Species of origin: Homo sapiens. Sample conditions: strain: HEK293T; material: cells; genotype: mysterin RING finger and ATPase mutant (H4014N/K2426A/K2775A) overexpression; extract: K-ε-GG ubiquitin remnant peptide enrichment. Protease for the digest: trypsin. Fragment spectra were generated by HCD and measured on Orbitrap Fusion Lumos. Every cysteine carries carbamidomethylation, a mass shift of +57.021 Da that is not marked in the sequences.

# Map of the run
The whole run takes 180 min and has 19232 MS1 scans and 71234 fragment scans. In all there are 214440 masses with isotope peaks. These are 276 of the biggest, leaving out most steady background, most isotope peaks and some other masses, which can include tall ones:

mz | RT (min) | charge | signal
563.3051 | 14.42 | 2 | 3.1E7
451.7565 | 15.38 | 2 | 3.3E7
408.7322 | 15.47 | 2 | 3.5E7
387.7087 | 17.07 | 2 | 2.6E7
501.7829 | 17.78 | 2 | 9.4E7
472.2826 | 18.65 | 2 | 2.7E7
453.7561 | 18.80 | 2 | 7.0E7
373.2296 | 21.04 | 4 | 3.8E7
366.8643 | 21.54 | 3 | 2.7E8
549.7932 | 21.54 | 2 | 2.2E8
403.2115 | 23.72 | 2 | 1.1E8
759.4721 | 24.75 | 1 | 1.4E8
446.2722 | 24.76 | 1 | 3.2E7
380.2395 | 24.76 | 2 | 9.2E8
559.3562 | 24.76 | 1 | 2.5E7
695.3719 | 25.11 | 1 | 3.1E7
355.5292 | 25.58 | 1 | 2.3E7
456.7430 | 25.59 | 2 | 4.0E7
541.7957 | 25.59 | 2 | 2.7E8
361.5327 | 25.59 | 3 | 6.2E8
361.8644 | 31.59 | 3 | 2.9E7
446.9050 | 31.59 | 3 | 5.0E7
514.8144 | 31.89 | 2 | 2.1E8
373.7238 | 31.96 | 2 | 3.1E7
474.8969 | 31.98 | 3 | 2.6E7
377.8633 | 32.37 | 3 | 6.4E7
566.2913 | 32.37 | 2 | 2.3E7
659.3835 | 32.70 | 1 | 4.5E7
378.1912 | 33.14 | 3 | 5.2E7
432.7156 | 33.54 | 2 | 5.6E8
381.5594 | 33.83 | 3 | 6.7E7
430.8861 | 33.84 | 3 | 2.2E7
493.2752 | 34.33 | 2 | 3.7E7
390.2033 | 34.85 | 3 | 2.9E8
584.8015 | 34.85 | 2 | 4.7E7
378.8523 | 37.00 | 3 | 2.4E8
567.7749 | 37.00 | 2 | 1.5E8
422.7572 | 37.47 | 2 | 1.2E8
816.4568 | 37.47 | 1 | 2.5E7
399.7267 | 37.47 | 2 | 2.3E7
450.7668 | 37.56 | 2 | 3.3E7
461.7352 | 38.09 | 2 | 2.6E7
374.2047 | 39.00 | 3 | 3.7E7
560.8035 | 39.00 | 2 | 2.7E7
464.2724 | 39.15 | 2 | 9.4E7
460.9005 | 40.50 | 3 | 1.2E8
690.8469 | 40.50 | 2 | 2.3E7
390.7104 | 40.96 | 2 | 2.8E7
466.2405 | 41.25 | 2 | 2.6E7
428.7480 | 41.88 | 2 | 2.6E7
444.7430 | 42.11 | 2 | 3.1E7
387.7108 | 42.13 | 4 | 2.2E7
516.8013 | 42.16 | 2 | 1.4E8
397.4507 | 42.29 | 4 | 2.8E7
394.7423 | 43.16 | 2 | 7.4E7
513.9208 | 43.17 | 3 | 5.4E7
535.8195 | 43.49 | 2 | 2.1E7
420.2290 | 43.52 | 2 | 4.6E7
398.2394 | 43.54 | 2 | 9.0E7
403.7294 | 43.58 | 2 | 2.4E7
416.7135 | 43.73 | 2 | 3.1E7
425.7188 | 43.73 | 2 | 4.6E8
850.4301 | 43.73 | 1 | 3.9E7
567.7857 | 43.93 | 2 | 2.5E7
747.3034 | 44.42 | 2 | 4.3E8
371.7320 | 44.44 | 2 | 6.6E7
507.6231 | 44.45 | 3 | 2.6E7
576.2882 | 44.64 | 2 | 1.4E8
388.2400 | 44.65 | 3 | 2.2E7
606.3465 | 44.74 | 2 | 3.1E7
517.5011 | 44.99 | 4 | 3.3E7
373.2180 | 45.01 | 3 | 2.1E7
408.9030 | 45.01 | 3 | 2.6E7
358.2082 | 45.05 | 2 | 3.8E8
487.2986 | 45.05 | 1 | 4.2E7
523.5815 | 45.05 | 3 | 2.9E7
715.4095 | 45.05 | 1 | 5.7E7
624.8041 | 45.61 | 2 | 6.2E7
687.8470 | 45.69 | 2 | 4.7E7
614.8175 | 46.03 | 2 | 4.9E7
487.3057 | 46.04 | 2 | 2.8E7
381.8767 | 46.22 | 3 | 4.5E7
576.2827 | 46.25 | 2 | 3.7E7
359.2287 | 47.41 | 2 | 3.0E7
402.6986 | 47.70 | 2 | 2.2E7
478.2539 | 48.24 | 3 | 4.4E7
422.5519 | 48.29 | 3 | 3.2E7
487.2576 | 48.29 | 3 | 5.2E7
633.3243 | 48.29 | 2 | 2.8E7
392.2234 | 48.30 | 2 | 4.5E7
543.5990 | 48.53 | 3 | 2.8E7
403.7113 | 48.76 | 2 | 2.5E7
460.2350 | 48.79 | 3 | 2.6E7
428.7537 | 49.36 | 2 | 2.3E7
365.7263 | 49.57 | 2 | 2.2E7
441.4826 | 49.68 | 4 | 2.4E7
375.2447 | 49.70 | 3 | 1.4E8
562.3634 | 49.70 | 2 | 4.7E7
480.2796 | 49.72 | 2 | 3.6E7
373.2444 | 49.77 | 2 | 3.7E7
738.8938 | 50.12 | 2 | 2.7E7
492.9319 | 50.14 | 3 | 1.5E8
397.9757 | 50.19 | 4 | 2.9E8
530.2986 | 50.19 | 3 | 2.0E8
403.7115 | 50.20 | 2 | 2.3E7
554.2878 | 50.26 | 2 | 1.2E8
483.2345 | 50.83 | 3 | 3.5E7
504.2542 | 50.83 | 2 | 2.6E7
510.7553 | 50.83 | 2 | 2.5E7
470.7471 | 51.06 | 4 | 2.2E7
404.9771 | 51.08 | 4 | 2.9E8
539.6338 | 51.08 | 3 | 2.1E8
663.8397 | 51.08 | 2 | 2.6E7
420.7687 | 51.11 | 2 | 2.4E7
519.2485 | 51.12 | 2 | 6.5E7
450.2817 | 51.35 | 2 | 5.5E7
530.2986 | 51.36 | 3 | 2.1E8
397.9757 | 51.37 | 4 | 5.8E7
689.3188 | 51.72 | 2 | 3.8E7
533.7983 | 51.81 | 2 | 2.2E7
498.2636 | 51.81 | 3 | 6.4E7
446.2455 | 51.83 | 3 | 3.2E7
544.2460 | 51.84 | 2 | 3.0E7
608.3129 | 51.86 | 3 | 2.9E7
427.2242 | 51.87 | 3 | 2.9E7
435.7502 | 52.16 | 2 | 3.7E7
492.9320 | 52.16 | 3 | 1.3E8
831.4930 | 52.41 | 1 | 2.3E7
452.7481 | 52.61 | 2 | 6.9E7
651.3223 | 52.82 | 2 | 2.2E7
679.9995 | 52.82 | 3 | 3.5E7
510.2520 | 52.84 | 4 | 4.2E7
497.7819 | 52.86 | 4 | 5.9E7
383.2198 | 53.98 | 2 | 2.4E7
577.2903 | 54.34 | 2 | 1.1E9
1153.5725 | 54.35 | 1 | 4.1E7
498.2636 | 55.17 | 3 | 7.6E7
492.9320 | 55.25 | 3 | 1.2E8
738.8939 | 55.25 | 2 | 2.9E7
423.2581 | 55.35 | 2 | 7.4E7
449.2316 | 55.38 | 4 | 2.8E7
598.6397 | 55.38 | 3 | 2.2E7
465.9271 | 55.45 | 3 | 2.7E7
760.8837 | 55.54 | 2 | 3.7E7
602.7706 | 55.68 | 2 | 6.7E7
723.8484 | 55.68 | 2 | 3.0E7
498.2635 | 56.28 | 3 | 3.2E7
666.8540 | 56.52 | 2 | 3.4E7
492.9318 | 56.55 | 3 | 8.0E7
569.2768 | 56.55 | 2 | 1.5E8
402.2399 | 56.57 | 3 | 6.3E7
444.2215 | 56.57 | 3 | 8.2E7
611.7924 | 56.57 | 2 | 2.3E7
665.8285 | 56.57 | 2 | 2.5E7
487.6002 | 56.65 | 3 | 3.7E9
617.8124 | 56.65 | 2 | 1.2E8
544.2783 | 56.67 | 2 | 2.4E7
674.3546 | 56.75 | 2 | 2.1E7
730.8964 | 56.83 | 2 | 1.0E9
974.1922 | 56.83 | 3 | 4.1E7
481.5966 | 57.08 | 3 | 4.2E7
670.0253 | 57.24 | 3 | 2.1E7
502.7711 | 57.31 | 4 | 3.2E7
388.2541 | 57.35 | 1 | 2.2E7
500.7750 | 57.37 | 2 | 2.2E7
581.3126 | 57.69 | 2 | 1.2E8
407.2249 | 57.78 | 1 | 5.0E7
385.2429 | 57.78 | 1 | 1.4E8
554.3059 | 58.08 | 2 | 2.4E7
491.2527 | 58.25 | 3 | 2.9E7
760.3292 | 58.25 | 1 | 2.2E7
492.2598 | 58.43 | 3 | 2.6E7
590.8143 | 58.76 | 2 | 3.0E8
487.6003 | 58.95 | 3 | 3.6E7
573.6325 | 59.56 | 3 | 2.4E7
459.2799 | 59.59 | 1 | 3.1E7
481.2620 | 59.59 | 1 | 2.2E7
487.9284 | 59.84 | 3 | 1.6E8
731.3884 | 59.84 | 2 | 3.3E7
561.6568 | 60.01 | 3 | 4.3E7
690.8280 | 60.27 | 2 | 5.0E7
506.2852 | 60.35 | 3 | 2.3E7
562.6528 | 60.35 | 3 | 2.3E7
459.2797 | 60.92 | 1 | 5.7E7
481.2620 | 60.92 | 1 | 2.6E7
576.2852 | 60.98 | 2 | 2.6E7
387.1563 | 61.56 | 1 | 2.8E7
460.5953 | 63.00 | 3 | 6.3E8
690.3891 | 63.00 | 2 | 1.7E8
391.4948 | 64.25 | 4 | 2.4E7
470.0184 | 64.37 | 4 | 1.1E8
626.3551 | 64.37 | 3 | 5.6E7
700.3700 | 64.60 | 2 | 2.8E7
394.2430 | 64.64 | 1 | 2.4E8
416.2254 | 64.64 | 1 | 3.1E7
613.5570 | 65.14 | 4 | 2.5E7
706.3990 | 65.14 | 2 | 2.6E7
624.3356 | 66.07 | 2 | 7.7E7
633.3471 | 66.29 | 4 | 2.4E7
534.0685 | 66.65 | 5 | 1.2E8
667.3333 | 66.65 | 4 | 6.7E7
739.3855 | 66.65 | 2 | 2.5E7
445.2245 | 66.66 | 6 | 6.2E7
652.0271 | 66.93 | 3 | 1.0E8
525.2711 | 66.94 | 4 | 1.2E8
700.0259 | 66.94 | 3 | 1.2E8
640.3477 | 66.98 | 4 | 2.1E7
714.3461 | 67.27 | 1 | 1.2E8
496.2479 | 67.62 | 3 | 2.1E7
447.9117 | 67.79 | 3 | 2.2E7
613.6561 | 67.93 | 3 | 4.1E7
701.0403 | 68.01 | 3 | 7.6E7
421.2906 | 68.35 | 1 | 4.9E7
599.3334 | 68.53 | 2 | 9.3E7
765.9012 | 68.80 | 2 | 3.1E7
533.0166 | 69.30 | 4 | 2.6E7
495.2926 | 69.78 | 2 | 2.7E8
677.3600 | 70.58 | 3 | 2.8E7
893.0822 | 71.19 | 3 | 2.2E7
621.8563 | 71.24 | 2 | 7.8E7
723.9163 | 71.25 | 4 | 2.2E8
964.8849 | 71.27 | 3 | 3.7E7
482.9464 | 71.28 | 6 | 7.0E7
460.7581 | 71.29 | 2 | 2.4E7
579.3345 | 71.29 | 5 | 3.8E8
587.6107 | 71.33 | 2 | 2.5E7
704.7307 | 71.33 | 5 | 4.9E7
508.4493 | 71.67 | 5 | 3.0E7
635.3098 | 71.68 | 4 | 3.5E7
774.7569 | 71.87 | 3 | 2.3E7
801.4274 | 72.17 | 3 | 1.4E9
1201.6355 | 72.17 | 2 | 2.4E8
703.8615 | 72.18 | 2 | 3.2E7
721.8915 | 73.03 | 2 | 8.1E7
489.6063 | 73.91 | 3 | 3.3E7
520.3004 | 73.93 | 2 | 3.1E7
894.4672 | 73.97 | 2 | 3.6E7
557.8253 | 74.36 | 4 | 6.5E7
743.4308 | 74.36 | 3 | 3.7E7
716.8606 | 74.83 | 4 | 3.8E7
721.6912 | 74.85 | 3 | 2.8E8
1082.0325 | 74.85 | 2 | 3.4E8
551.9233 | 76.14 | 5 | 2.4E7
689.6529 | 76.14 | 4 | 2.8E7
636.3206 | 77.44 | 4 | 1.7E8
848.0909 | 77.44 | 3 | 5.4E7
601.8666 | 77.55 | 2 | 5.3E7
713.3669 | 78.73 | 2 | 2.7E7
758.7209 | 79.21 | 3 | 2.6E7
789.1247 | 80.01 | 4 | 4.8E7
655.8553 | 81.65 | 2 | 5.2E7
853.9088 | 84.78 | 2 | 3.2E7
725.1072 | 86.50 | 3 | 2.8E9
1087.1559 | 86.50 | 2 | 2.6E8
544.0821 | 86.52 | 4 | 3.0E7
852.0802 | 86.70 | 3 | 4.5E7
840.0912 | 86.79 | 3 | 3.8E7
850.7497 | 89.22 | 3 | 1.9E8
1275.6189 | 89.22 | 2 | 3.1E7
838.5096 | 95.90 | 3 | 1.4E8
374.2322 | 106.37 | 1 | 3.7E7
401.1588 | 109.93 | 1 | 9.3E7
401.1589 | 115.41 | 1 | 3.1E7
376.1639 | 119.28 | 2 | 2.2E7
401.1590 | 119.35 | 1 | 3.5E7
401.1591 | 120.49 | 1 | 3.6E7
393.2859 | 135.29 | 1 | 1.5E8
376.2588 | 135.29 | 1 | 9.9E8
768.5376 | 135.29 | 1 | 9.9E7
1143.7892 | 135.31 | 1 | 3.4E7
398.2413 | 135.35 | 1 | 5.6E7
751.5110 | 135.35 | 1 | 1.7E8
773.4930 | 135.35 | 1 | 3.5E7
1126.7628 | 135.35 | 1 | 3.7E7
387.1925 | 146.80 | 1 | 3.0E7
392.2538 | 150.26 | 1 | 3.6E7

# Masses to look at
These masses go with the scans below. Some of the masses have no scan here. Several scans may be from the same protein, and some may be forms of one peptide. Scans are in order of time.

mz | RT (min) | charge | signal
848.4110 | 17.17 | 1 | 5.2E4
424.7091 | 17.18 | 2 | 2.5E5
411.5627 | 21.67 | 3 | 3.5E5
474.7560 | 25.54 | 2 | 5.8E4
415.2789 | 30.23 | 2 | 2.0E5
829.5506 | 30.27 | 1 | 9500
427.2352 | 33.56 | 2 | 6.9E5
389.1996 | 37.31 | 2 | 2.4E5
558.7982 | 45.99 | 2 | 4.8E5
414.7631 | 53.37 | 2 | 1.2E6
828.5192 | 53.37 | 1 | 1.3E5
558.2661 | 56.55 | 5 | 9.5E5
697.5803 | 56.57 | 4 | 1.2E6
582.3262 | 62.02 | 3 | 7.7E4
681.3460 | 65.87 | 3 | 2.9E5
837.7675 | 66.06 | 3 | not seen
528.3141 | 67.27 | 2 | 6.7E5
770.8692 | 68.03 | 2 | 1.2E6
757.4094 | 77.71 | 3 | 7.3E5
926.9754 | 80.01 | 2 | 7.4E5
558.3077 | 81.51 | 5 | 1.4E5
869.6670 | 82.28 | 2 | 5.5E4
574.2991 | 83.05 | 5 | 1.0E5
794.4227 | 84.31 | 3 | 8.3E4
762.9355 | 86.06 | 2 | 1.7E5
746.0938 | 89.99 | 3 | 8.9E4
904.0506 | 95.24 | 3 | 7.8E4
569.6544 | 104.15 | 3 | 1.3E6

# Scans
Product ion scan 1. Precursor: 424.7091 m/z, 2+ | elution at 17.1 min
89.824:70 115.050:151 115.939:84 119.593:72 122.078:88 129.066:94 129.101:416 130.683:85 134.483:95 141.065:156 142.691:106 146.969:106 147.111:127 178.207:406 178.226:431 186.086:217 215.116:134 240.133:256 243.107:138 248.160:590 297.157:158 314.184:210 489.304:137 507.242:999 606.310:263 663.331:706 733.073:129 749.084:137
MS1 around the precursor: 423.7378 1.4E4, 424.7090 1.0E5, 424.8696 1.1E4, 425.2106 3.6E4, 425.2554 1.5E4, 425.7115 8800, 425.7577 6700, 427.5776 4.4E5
Match: GQGKDESK (confidence 0.90)
From: Homeobox protein GBX-2 (GBX2, P52951)
Fragment annotation: 147.111 y1 +K, 606.310 y5, 663.331 y6 +G, 186.086 b2 +GQ, 243.107 b3 +G, 129.101 y1-H2O, 215.116 a3

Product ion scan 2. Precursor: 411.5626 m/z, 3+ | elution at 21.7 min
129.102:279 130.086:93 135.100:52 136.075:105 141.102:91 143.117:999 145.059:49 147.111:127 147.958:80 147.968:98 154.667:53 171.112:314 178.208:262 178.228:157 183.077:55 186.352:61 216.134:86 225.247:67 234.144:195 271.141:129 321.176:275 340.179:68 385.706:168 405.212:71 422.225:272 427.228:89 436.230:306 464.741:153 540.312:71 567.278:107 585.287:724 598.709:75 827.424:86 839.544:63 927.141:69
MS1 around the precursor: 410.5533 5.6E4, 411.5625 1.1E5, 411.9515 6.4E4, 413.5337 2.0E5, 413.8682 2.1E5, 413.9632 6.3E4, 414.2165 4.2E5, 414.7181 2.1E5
Match: no confident match

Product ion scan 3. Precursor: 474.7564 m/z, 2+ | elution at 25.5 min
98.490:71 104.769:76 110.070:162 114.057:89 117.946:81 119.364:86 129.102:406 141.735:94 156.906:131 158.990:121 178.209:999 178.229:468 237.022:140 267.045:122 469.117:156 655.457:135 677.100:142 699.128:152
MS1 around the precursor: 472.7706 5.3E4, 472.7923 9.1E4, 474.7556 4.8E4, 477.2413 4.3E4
Match: none found

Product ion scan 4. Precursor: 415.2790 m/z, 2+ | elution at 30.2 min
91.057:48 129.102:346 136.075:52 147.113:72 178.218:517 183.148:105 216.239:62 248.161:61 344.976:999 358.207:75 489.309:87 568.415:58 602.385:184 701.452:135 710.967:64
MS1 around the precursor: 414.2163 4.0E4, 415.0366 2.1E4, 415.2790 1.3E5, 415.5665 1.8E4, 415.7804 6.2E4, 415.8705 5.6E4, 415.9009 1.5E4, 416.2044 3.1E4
Match: KVLIQTK (confidence 0.95)
From: Heat shock protein 75 kDa, mitochondrial (TRAP1, Q12931)
Fragment annotation: 147.113 y1 +K, 248.161 y2 +T, 489.309 y4 +IQ, 602.385 y5 +L, 701.452 y6 +V, 129.102 y1-H2O, 358.207 y3-H2O

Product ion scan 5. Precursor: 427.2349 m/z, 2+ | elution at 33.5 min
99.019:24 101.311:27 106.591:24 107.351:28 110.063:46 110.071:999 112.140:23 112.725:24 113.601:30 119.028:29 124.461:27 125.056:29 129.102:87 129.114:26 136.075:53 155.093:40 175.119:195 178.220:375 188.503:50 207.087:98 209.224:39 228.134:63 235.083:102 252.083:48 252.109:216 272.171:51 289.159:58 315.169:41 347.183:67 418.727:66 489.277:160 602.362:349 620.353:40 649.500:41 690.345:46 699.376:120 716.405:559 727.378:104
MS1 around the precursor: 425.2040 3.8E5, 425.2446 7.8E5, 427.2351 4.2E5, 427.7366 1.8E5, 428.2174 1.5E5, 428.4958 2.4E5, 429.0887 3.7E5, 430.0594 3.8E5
Match: HNLSLNR (confidence 0.90)
From: Forkhead box protein K1 (FOXK1, P85037) (or a close relative)
Fragment annotation: 175.119 y1 +R, 289.159 y2 +N, 489.277 y4 +SL, 602.362 y5 +L, 716.405 y6 +N, 252.109 b2 +HN, 699.376 y6-NH3, 235.083 b2-NH3, 347.183 b3-H2O, 418.727 prec-NH3^2+, 228.134 internal-NL, 110.071 imm. H, 129.114 imm. R

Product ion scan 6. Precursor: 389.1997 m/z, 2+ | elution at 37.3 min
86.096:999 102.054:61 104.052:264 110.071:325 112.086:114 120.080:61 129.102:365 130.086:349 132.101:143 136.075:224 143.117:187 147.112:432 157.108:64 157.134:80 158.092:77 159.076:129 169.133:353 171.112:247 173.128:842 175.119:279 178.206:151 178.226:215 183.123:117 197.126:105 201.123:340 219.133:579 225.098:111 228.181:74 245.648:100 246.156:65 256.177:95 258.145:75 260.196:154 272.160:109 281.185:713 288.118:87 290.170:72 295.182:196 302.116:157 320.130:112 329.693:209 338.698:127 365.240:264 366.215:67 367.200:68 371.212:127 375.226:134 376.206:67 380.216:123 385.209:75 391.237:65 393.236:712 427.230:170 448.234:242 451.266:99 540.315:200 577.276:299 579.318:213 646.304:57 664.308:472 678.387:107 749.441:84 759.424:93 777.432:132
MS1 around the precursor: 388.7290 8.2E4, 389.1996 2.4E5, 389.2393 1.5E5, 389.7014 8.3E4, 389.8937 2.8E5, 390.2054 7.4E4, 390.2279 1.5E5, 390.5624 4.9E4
Match: LSEAMAR (confidence 0.80); else something else (confidence 0.20)
From: DNA replication licensing factor MCM6 (MCM6, Q14566), if the peptide is right
Fragment annotation: 175.119 y1 +R, 246.156 y2 +A, 448.234 y4 +AM, 577.276 y5 +E, 664.308 y6 +S, 201.123 b2 +LS, 157.108 y1-H2O, 158.092 y1-NH3, 646.304 y6-H2O, 173.128 a2, 288.118 internal-SEA, 86.096 imm. L/I, 102.054 imm. E, 104.052 imm. M, 112.086 imm. R-NH3
Probably mixed in: RVHPVSTMIK (3+, m/z 389.89): 147.112 y1, 256.177 b2, 260.196 y2, 391.237 y3, 393.236 b3, 579.318 y5, 678.387 y6, 777.432 b7

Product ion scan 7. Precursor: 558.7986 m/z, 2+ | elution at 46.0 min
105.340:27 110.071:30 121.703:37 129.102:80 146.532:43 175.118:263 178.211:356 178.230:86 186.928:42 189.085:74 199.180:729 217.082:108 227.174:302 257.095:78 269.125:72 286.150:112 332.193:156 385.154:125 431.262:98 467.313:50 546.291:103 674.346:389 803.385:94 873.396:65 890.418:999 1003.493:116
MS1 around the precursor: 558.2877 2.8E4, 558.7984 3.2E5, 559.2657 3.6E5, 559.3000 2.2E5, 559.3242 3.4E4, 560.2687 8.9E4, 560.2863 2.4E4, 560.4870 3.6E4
Match: LLSEGADVNAK (confidence 0.99)
From: Mitochondrial disaggregase (CLPB, Q9H078)
Fragment annotation: 332.193 y3 +NAK, 431.262 y4 +V, 546.291 y5 +D, 674.346 y7 +GA, 803.385 y8 +E, 890.418 y9 +S, 1003.493 y10 +L, 227.174 b2 +LL, 129.102 y1-H2O, 873.396 y9-NH3, 199.180 a2, 189.085 internal-SE-CO, 217.082 internal-SE

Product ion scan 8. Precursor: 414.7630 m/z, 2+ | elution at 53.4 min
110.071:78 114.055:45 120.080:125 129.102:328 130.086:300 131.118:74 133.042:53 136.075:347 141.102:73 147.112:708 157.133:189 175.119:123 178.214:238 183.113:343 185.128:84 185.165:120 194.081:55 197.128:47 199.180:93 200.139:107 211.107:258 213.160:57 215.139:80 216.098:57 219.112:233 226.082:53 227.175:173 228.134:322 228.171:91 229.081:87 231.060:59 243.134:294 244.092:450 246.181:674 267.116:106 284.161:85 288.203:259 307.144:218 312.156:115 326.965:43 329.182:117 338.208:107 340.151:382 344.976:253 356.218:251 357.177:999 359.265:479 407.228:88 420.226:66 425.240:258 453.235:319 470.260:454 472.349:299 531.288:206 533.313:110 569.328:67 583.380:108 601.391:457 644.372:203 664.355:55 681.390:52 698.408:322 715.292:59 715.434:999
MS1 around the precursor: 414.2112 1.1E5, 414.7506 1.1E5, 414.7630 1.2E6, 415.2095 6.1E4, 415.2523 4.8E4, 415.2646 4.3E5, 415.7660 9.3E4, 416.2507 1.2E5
Match: LNELLVK (confidence 0.95)
From: Heat shock protein 75 kDa, mitochondrial (TRAP1, Q12931)
Fragment annotation: 147.112 y1 +K, 246.181 y2 +V, 359.265 y3 +L, 472.349 y4 +L, 601.391 y5 +E, 715.434 y6 +N, 228.134 b2 +LN, 357.177 b3 +E, 470.260 b4 +L, 129.102 y1-H2O, 130.086 y1-NH3, 228.171 y2-H2O, 583.380 y5-H2O, 698.408 y6-NH3, 211.107 b2-NH3, 340.151 b3-NH3, 453.235 b4-NH3, 200.139 a2, 329.182 a3, 185.165 internal-LV-CO, 199.180 internal-LL-CO, 213.160 internal-LV, 215.139 internal-EL-CO, 216.098 internal-NE-CO, 226.082 internal-NE-H2O, 227.175 internal-LL, 243.134 internal-EL, 244.092 internal-NE, 338.208 internal-ELL-H2O, 356.218 internal-ELL

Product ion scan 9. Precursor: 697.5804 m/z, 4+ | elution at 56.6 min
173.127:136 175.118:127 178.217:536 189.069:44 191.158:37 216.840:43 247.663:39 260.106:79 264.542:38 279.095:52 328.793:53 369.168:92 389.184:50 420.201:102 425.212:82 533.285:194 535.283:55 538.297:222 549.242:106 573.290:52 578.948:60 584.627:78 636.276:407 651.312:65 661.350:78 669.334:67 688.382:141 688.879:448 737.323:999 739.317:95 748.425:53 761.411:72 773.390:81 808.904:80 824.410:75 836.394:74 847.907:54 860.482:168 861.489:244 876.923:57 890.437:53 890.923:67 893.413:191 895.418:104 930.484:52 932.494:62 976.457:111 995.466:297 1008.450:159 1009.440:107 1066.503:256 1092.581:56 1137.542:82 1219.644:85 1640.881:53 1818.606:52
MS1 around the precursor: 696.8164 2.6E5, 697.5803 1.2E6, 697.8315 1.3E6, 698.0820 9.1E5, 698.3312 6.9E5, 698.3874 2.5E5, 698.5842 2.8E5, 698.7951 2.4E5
Match: SLSHLPLHSSK(gg)EDAYDGVTSENMR (confidence 0.99)
From: Transmembrane protein 106B (TMEM106B, Q9NUM4)
Fragment annotation: 175.118 y1 +R, 420.201 y3 +NM, 549.242 y4 +E, 636.276 y5 +S, 737.323 y6 +T, 369.168 y6^2+, 836.394 y7 +V, 893.413 y8 +G, 1008.450 y9 +D, 425.212 b4, 538.297 b5 +L, 748.425 b7 +PL, 773.390 b13^2+, 808.904 b14^2+ +A, 890.437 b15^2+ +Y, 976.457 b17^2+ +DG, 651.312 b17^3+, 173.127 a2, 279.095 internal-YD

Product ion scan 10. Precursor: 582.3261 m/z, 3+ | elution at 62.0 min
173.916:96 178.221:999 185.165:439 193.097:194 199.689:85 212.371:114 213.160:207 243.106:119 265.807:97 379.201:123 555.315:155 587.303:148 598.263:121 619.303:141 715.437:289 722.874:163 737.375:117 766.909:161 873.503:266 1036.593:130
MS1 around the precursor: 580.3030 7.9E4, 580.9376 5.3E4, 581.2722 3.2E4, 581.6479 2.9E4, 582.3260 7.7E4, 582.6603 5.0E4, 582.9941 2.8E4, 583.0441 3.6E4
Match: VLAQMSK(gg)ASPSSLLAK (confidence 0.60); else something else (confidence 0.40)
From: Transmembrane protein 94 (TMEM94, Q12767), if the peptide is right
Fragment annotation: 715.437 y7, 873.503 y9 +AS, 766.909 y14^2+, 213.160 b2 +VL, 722.874 y13-NH3^2+, 185.165 a2

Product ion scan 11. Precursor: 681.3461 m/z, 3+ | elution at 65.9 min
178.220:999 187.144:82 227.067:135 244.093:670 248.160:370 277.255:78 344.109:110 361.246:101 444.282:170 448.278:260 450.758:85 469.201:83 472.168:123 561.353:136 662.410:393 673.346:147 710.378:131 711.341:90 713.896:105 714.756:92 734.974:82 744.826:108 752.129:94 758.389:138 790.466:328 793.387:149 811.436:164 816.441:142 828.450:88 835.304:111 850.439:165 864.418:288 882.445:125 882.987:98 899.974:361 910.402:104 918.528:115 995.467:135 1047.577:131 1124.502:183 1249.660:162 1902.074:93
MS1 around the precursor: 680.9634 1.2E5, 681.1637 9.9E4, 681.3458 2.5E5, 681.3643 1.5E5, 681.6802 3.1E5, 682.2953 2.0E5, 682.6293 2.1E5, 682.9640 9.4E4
Match: DQVAIHEAMEQQTISITK (confidence 0.99)
From: DNA replication licensing factor MCM6 (MCM6, Q14566)
Fragment annotation: 248.160 y2 +TK, 361.246 y3 +I, 448.278 y4 +S, 561.353 y5 +I, 662.410 y6 +T, 790.466 y7 +Q, 918.528 y8 +Q, 1047.577 y9 +E, 1249.660 y11 +AM, 758.389 y13^2+ +HE, 850.439 y15^2+ +AI, 899.974 y16^2+ +V, 244.093 b2 +DQ, 793.387 b7, 864.418 b8 +A, 995.467 b9 +M, 1124.502 b10 +E, 450.758 y8-H2O^2+, 227.067 b2-NH3

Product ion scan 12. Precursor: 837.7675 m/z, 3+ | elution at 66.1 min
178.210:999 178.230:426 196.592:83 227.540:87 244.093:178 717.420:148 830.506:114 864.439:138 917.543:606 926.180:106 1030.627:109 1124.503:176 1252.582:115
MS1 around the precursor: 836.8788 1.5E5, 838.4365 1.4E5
Against scan 11, the neutral mass is about 469.26 Da heavier. Recurring here: scan 11's b2 and b10. Moved by the same mass: scan 11's y2 to 717.420 (y6 here), y3 to 830.506 (y7 here), y4 to 917.543 (y8 here), y5 to 1030.627 (y9 here).
Match: DQVAIHEAMEQQTISITK(gg)AGVK (confidence 0.85); else something else (confidence 0.15)
From: DNA replication licensing factor MCM6 (MCM6, Q14566)
Fragment annotation: 717.420 y6, 830.506 y7 +I, 917.543 y8 +S, 1030.627 y9 +I, 244.093 b2 +DQ, 1124.503 b10

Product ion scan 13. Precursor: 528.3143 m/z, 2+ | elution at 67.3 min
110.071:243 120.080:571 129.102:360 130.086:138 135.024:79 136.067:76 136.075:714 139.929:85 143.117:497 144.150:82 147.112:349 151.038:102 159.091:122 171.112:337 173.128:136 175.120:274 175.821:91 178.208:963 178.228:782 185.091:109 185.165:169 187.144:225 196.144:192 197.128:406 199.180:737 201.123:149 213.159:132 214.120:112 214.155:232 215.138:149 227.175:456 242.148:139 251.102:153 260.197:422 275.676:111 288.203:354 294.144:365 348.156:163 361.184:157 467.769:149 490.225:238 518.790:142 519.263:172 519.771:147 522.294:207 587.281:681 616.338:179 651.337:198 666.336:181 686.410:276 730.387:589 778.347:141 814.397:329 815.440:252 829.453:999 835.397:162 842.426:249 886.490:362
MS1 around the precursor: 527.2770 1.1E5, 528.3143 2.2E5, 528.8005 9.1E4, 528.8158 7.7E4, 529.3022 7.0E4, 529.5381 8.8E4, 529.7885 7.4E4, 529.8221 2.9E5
Match: LIVNVNDLR (confidence 0.85); else something else (confidence 0.15)
From: DNA replication licensing factor MCM3 (MCM3, P25205)
Fragment annotation: 175.120 y1 +R, 288.203 y2 +L, 616.338 y5 +VND, 730.387 y6 +N, 829.453 y7 +V, 227.175 b2 +LI, 199.180 a2

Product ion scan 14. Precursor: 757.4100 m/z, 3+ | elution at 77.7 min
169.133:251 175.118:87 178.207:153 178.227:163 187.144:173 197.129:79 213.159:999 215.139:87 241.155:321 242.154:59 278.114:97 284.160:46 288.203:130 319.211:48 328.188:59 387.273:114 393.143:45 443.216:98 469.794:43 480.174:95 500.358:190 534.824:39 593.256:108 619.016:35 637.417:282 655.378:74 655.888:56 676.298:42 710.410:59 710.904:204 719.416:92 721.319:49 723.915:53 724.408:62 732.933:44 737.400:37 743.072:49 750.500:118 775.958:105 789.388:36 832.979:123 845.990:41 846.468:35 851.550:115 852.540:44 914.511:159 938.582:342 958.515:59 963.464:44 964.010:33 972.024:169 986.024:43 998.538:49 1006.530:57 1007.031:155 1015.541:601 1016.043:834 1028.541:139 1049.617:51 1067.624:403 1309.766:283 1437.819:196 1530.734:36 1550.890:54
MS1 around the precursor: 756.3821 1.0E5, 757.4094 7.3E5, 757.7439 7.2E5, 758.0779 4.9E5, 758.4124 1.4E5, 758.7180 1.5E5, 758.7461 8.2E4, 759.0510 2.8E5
Match: not identified

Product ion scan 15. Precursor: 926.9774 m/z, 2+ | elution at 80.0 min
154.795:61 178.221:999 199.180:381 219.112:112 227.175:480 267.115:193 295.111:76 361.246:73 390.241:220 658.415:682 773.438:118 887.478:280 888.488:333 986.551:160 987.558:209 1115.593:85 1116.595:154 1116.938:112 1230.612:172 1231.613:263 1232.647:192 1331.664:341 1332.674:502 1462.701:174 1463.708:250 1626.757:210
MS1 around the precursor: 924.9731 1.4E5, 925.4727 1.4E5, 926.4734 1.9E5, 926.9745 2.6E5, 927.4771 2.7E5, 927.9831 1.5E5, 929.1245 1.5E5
Match: ILYMTDEVNDPSLTIK isolated at M+1 (confidence 0.90)
From: Cytochrome c oxidase subunit 2 (MT-CO2, P00403)
Fragment annotation: 361.246 y3 +TIK, 658.415 y6 +PSL, 773.438 y7 +D, 887.478 y8 +N, 986.551 y9 +V, 1115.593 y10 +E, 1230.612 y11 +D, 1331.664 y12 +T, 1462.701 y13 +M, 227.175 b2 +IL, 390.241 b3 +Y, 199.180 a2, 267.115 internal-YM-CO, 295.111 internal-YM, 888.488 y8 isotope, 987.558 y9 isotope, 1116.595 y10 isotope, 1231.613 y11 isotope, 1332.674 y12 isotope, 1463.708 y13 isotope

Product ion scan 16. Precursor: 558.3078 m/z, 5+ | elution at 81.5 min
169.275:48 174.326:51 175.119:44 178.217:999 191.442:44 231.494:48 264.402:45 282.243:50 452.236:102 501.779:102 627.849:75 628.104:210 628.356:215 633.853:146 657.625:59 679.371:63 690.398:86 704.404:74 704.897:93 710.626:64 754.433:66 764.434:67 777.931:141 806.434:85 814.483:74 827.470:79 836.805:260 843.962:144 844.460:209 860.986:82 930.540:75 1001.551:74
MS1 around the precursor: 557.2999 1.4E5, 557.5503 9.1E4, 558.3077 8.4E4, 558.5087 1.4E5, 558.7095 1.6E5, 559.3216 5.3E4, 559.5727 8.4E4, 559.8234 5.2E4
Match: not identified

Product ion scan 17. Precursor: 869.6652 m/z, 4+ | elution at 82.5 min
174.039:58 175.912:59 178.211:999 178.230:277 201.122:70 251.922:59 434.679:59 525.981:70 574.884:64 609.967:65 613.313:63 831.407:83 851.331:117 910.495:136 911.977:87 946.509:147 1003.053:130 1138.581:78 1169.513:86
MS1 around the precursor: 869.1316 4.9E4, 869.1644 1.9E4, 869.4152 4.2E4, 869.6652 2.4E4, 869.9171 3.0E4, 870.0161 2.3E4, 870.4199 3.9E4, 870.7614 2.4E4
Match: no confident match

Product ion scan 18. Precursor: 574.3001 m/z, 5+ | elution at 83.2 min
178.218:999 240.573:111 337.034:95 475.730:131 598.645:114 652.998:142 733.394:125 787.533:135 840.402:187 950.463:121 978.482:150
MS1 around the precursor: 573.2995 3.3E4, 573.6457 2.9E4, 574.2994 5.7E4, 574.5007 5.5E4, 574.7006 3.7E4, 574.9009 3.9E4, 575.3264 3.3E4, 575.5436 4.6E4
Match: LGVDTIAK(gg)YLDNIHLHPEEEKYR (confidence 0.60); else something else (confidence 0.40)
From: UBX domain-containing protein 6 (UBXN6, Q9BZV1), if the peptide is right
Fragment annotation: 950.463 y7, 475.730 y7^2+, 840.402 y13^2+, 978.482 y15^2+ +YL

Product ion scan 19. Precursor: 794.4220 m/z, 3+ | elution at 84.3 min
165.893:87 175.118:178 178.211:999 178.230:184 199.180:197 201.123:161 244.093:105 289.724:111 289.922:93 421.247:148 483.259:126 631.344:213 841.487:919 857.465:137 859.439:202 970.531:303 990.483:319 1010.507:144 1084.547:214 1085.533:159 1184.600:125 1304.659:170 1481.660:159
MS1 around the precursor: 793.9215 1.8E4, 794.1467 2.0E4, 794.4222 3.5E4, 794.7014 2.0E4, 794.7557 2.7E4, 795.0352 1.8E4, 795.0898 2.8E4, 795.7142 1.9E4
Match: DLSK(gg)VAMPVELNEPLNTLQR (confidence 0.90)
From: Oxysterol-binding protein-related protein 3 (OSBPL3, Q9H4L5)
Fragment annotation: 175.118 y1 +R, 631.344 y5, 841.487 y7 +PL, 421.247 y7^2+, 970.531 y8 +E, 859.439 b7, 1184.600 b10 +PVE, 201.123 a2, 244.093 internal-NE

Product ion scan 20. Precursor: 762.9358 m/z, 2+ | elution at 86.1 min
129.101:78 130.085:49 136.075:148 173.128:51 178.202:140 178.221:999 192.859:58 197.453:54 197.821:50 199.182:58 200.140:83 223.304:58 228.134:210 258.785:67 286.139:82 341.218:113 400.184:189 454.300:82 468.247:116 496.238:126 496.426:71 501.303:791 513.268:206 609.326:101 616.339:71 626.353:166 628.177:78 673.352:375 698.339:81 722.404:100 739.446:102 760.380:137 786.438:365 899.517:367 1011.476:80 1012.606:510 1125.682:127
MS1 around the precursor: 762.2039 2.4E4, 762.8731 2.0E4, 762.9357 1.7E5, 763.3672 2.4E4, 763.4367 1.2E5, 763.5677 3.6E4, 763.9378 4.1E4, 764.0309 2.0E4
Match: GDINILLIGDPSVAK (confidence 0.99)
From: DNA replication licensing factor MCM3 (MCM3, P25205)
Fragment annotation: 501.303 y5, 673.352 y7 +GD, 786.438 y8 +I, 899.517 y9 +L, 1012.606 y10 +L, 1125.682 y11 +I, 286.139 b3 +GDI, 400.184 b4 +N, 513.268 b5 +I, 626.353 b6 +L, 129.101 y1-H2O, 130.085 y1-NH3, 200.140 y2-H2O, 496.238 b5-NH3, 609.326 b6-NH3, 722.404 b7-NH3, 228.134 internal-IN, 341.218 internal-INI, 454.300 internal-INIL

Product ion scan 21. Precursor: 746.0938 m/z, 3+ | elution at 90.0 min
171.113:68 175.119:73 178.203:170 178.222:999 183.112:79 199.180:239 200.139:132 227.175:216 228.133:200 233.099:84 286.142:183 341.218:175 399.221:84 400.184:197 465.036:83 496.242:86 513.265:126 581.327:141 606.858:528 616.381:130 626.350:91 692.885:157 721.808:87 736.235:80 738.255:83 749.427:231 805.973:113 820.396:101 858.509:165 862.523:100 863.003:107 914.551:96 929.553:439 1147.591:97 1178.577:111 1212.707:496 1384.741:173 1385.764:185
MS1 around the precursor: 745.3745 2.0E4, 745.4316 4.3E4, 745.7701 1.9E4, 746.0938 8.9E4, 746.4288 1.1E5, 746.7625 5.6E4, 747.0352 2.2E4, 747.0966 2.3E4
Against scan 20, the neutral mass is about 711.40 Da heavier. Recurring here: scan 20's b3, b4, b5 and b6. Shifted by that mass: that scan's y5 to 1212.707 (y10 here), y7 to 1384.741 (y12 here).
Match: GDINILLIGDPSVAK(gg)SQLLR (confidence 0.99)
From: DNA replication licensing factor MCM3 (MCM3, P25205)
Fragment annotation: 175.119 y1 +R, 616.381 y5, 858.509 y6 +K(gg), 929.553 y7 +A, 1212.707 y10 +PSV, 606.858 y10^2+, 1384.741 y12 +GD, 692.885 y12^2+, 749.427 y13^2+ +I, 805.973 y14^2+ +L, 862.523 y15^2+ +L, 286.142 b3 +GDI, 400.184 b4 +N, 513.265 b5 +I, 626.350 b6 +L, 496.242 b5-NH3, 171.113 internal-IG, 199.180 internal-IL-CO, 200.139 internal-IN-CO, 227.175 internal-IL, 228.133 internal-IN, 341.218 internal-INI

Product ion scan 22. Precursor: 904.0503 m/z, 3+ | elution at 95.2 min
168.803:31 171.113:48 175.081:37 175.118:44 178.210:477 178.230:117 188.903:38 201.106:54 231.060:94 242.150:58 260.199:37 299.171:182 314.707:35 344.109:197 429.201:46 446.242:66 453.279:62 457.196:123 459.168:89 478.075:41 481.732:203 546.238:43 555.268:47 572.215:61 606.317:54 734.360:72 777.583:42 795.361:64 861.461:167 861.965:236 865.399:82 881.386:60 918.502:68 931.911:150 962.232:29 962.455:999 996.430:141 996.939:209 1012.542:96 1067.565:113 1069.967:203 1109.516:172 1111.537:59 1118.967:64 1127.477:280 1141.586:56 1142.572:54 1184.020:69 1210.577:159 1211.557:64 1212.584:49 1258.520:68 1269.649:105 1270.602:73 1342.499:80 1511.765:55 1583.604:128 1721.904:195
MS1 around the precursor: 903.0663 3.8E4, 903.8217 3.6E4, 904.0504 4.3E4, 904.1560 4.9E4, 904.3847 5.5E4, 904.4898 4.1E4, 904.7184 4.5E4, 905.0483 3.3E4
Match: unknown

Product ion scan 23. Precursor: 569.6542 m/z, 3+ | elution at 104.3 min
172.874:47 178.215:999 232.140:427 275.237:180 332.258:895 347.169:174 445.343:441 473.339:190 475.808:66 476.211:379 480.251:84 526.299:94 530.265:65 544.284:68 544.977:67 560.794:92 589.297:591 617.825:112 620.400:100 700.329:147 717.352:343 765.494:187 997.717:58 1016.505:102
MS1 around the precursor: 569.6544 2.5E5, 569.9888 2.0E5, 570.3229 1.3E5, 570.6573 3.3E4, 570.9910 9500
Match: no confident match

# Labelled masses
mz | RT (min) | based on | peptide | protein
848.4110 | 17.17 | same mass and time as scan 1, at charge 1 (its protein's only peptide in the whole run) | GQGKDESK | GBX2 (rests on one peptide)
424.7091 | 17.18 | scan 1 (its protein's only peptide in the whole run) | GQGKDESK | GBX2 (rests on one peptide)
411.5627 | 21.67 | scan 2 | unassigned | -
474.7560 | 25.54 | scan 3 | unassigned | -
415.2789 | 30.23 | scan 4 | KVLIQTK | TRAP1
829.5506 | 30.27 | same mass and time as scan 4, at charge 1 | KVLIQTK | TRAP1
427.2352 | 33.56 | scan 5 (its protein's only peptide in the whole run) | HNLSLNR | FOXK1 (or a close relative) (rests on one peptide)
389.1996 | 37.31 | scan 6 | LSEAMAR (uncertain) | MCM6, if the peptide is right
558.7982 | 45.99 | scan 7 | LLSEGADVNAK | CLPB
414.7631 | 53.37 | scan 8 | LNELLVK | TRAP1
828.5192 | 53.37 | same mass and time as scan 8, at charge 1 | LNELLVK | TRAP1
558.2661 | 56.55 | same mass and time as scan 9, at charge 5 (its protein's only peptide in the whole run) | SLSHLPLHSSK(gg)EDAYDGVTSENMR | TMEM106B (rests on one peptide)
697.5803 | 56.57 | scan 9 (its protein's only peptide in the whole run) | SLSHLPLHSSK(gg)EDAYDGVTSENMR | TMEM106B (rests on one peptide)
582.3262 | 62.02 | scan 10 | VLAQMSK(gg)ASPSSLLAK (uncertain) | TMEM94, if the peptide is right
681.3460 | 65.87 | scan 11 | DQVAIHEAMEQQTISITK | MCM6
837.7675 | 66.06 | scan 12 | DQVAIHEAMEQQTISITK(gg)AGVK | MCM6
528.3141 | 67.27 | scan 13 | LIVNVNDLR | MCM3
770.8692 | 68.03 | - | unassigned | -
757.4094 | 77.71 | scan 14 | unassigned | -
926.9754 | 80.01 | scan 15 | ILYMTDEVNDPSLTIK isolated at M+1 | MT-CO2
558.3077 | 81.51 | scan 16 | unassigned | -
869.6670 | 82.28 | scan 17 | unassigned | -
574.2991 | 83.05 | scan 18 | LGVDTIAK(gg)YLDNIHLHPEEEKYR (uncertain) | UBXN6, if the peptide is right
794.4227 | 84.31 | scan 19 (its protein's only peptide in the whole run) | DLSK(gg)VAMPVELNEPLNTLQR | OSBPL3 (rests on one peptide)
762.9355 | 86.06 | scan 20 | GDINILLIGDPSVAK | MCM3
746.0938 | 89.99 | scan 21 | GDINILLIGDPSVAK(gg)SQLLR | MCM3
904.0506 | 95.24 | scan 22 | unassigned | -
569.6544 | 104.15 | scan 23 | unassigned | -

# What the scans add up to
- Scans 4 and 8: 2 peptides of Heat shock protein 75 kDa, mitochondrial (TRAP1, Q12931). These scans cover residues 369-375 and 693-699 of its 704 residues.
- Scans 11 and 12: 2 peptides of DNA replication licensing factor MCM6 (MCM6, Q14566). These scans cover residues 469-490 of its 821 residues. Scan 6 may belong here too.
- Scans 13, 20 and 21: 3 peptides of DNA replication licensing factor MCM3 (MCM3, P25205). These scans cover residues 47-55 and 337-356 of its 808 residues.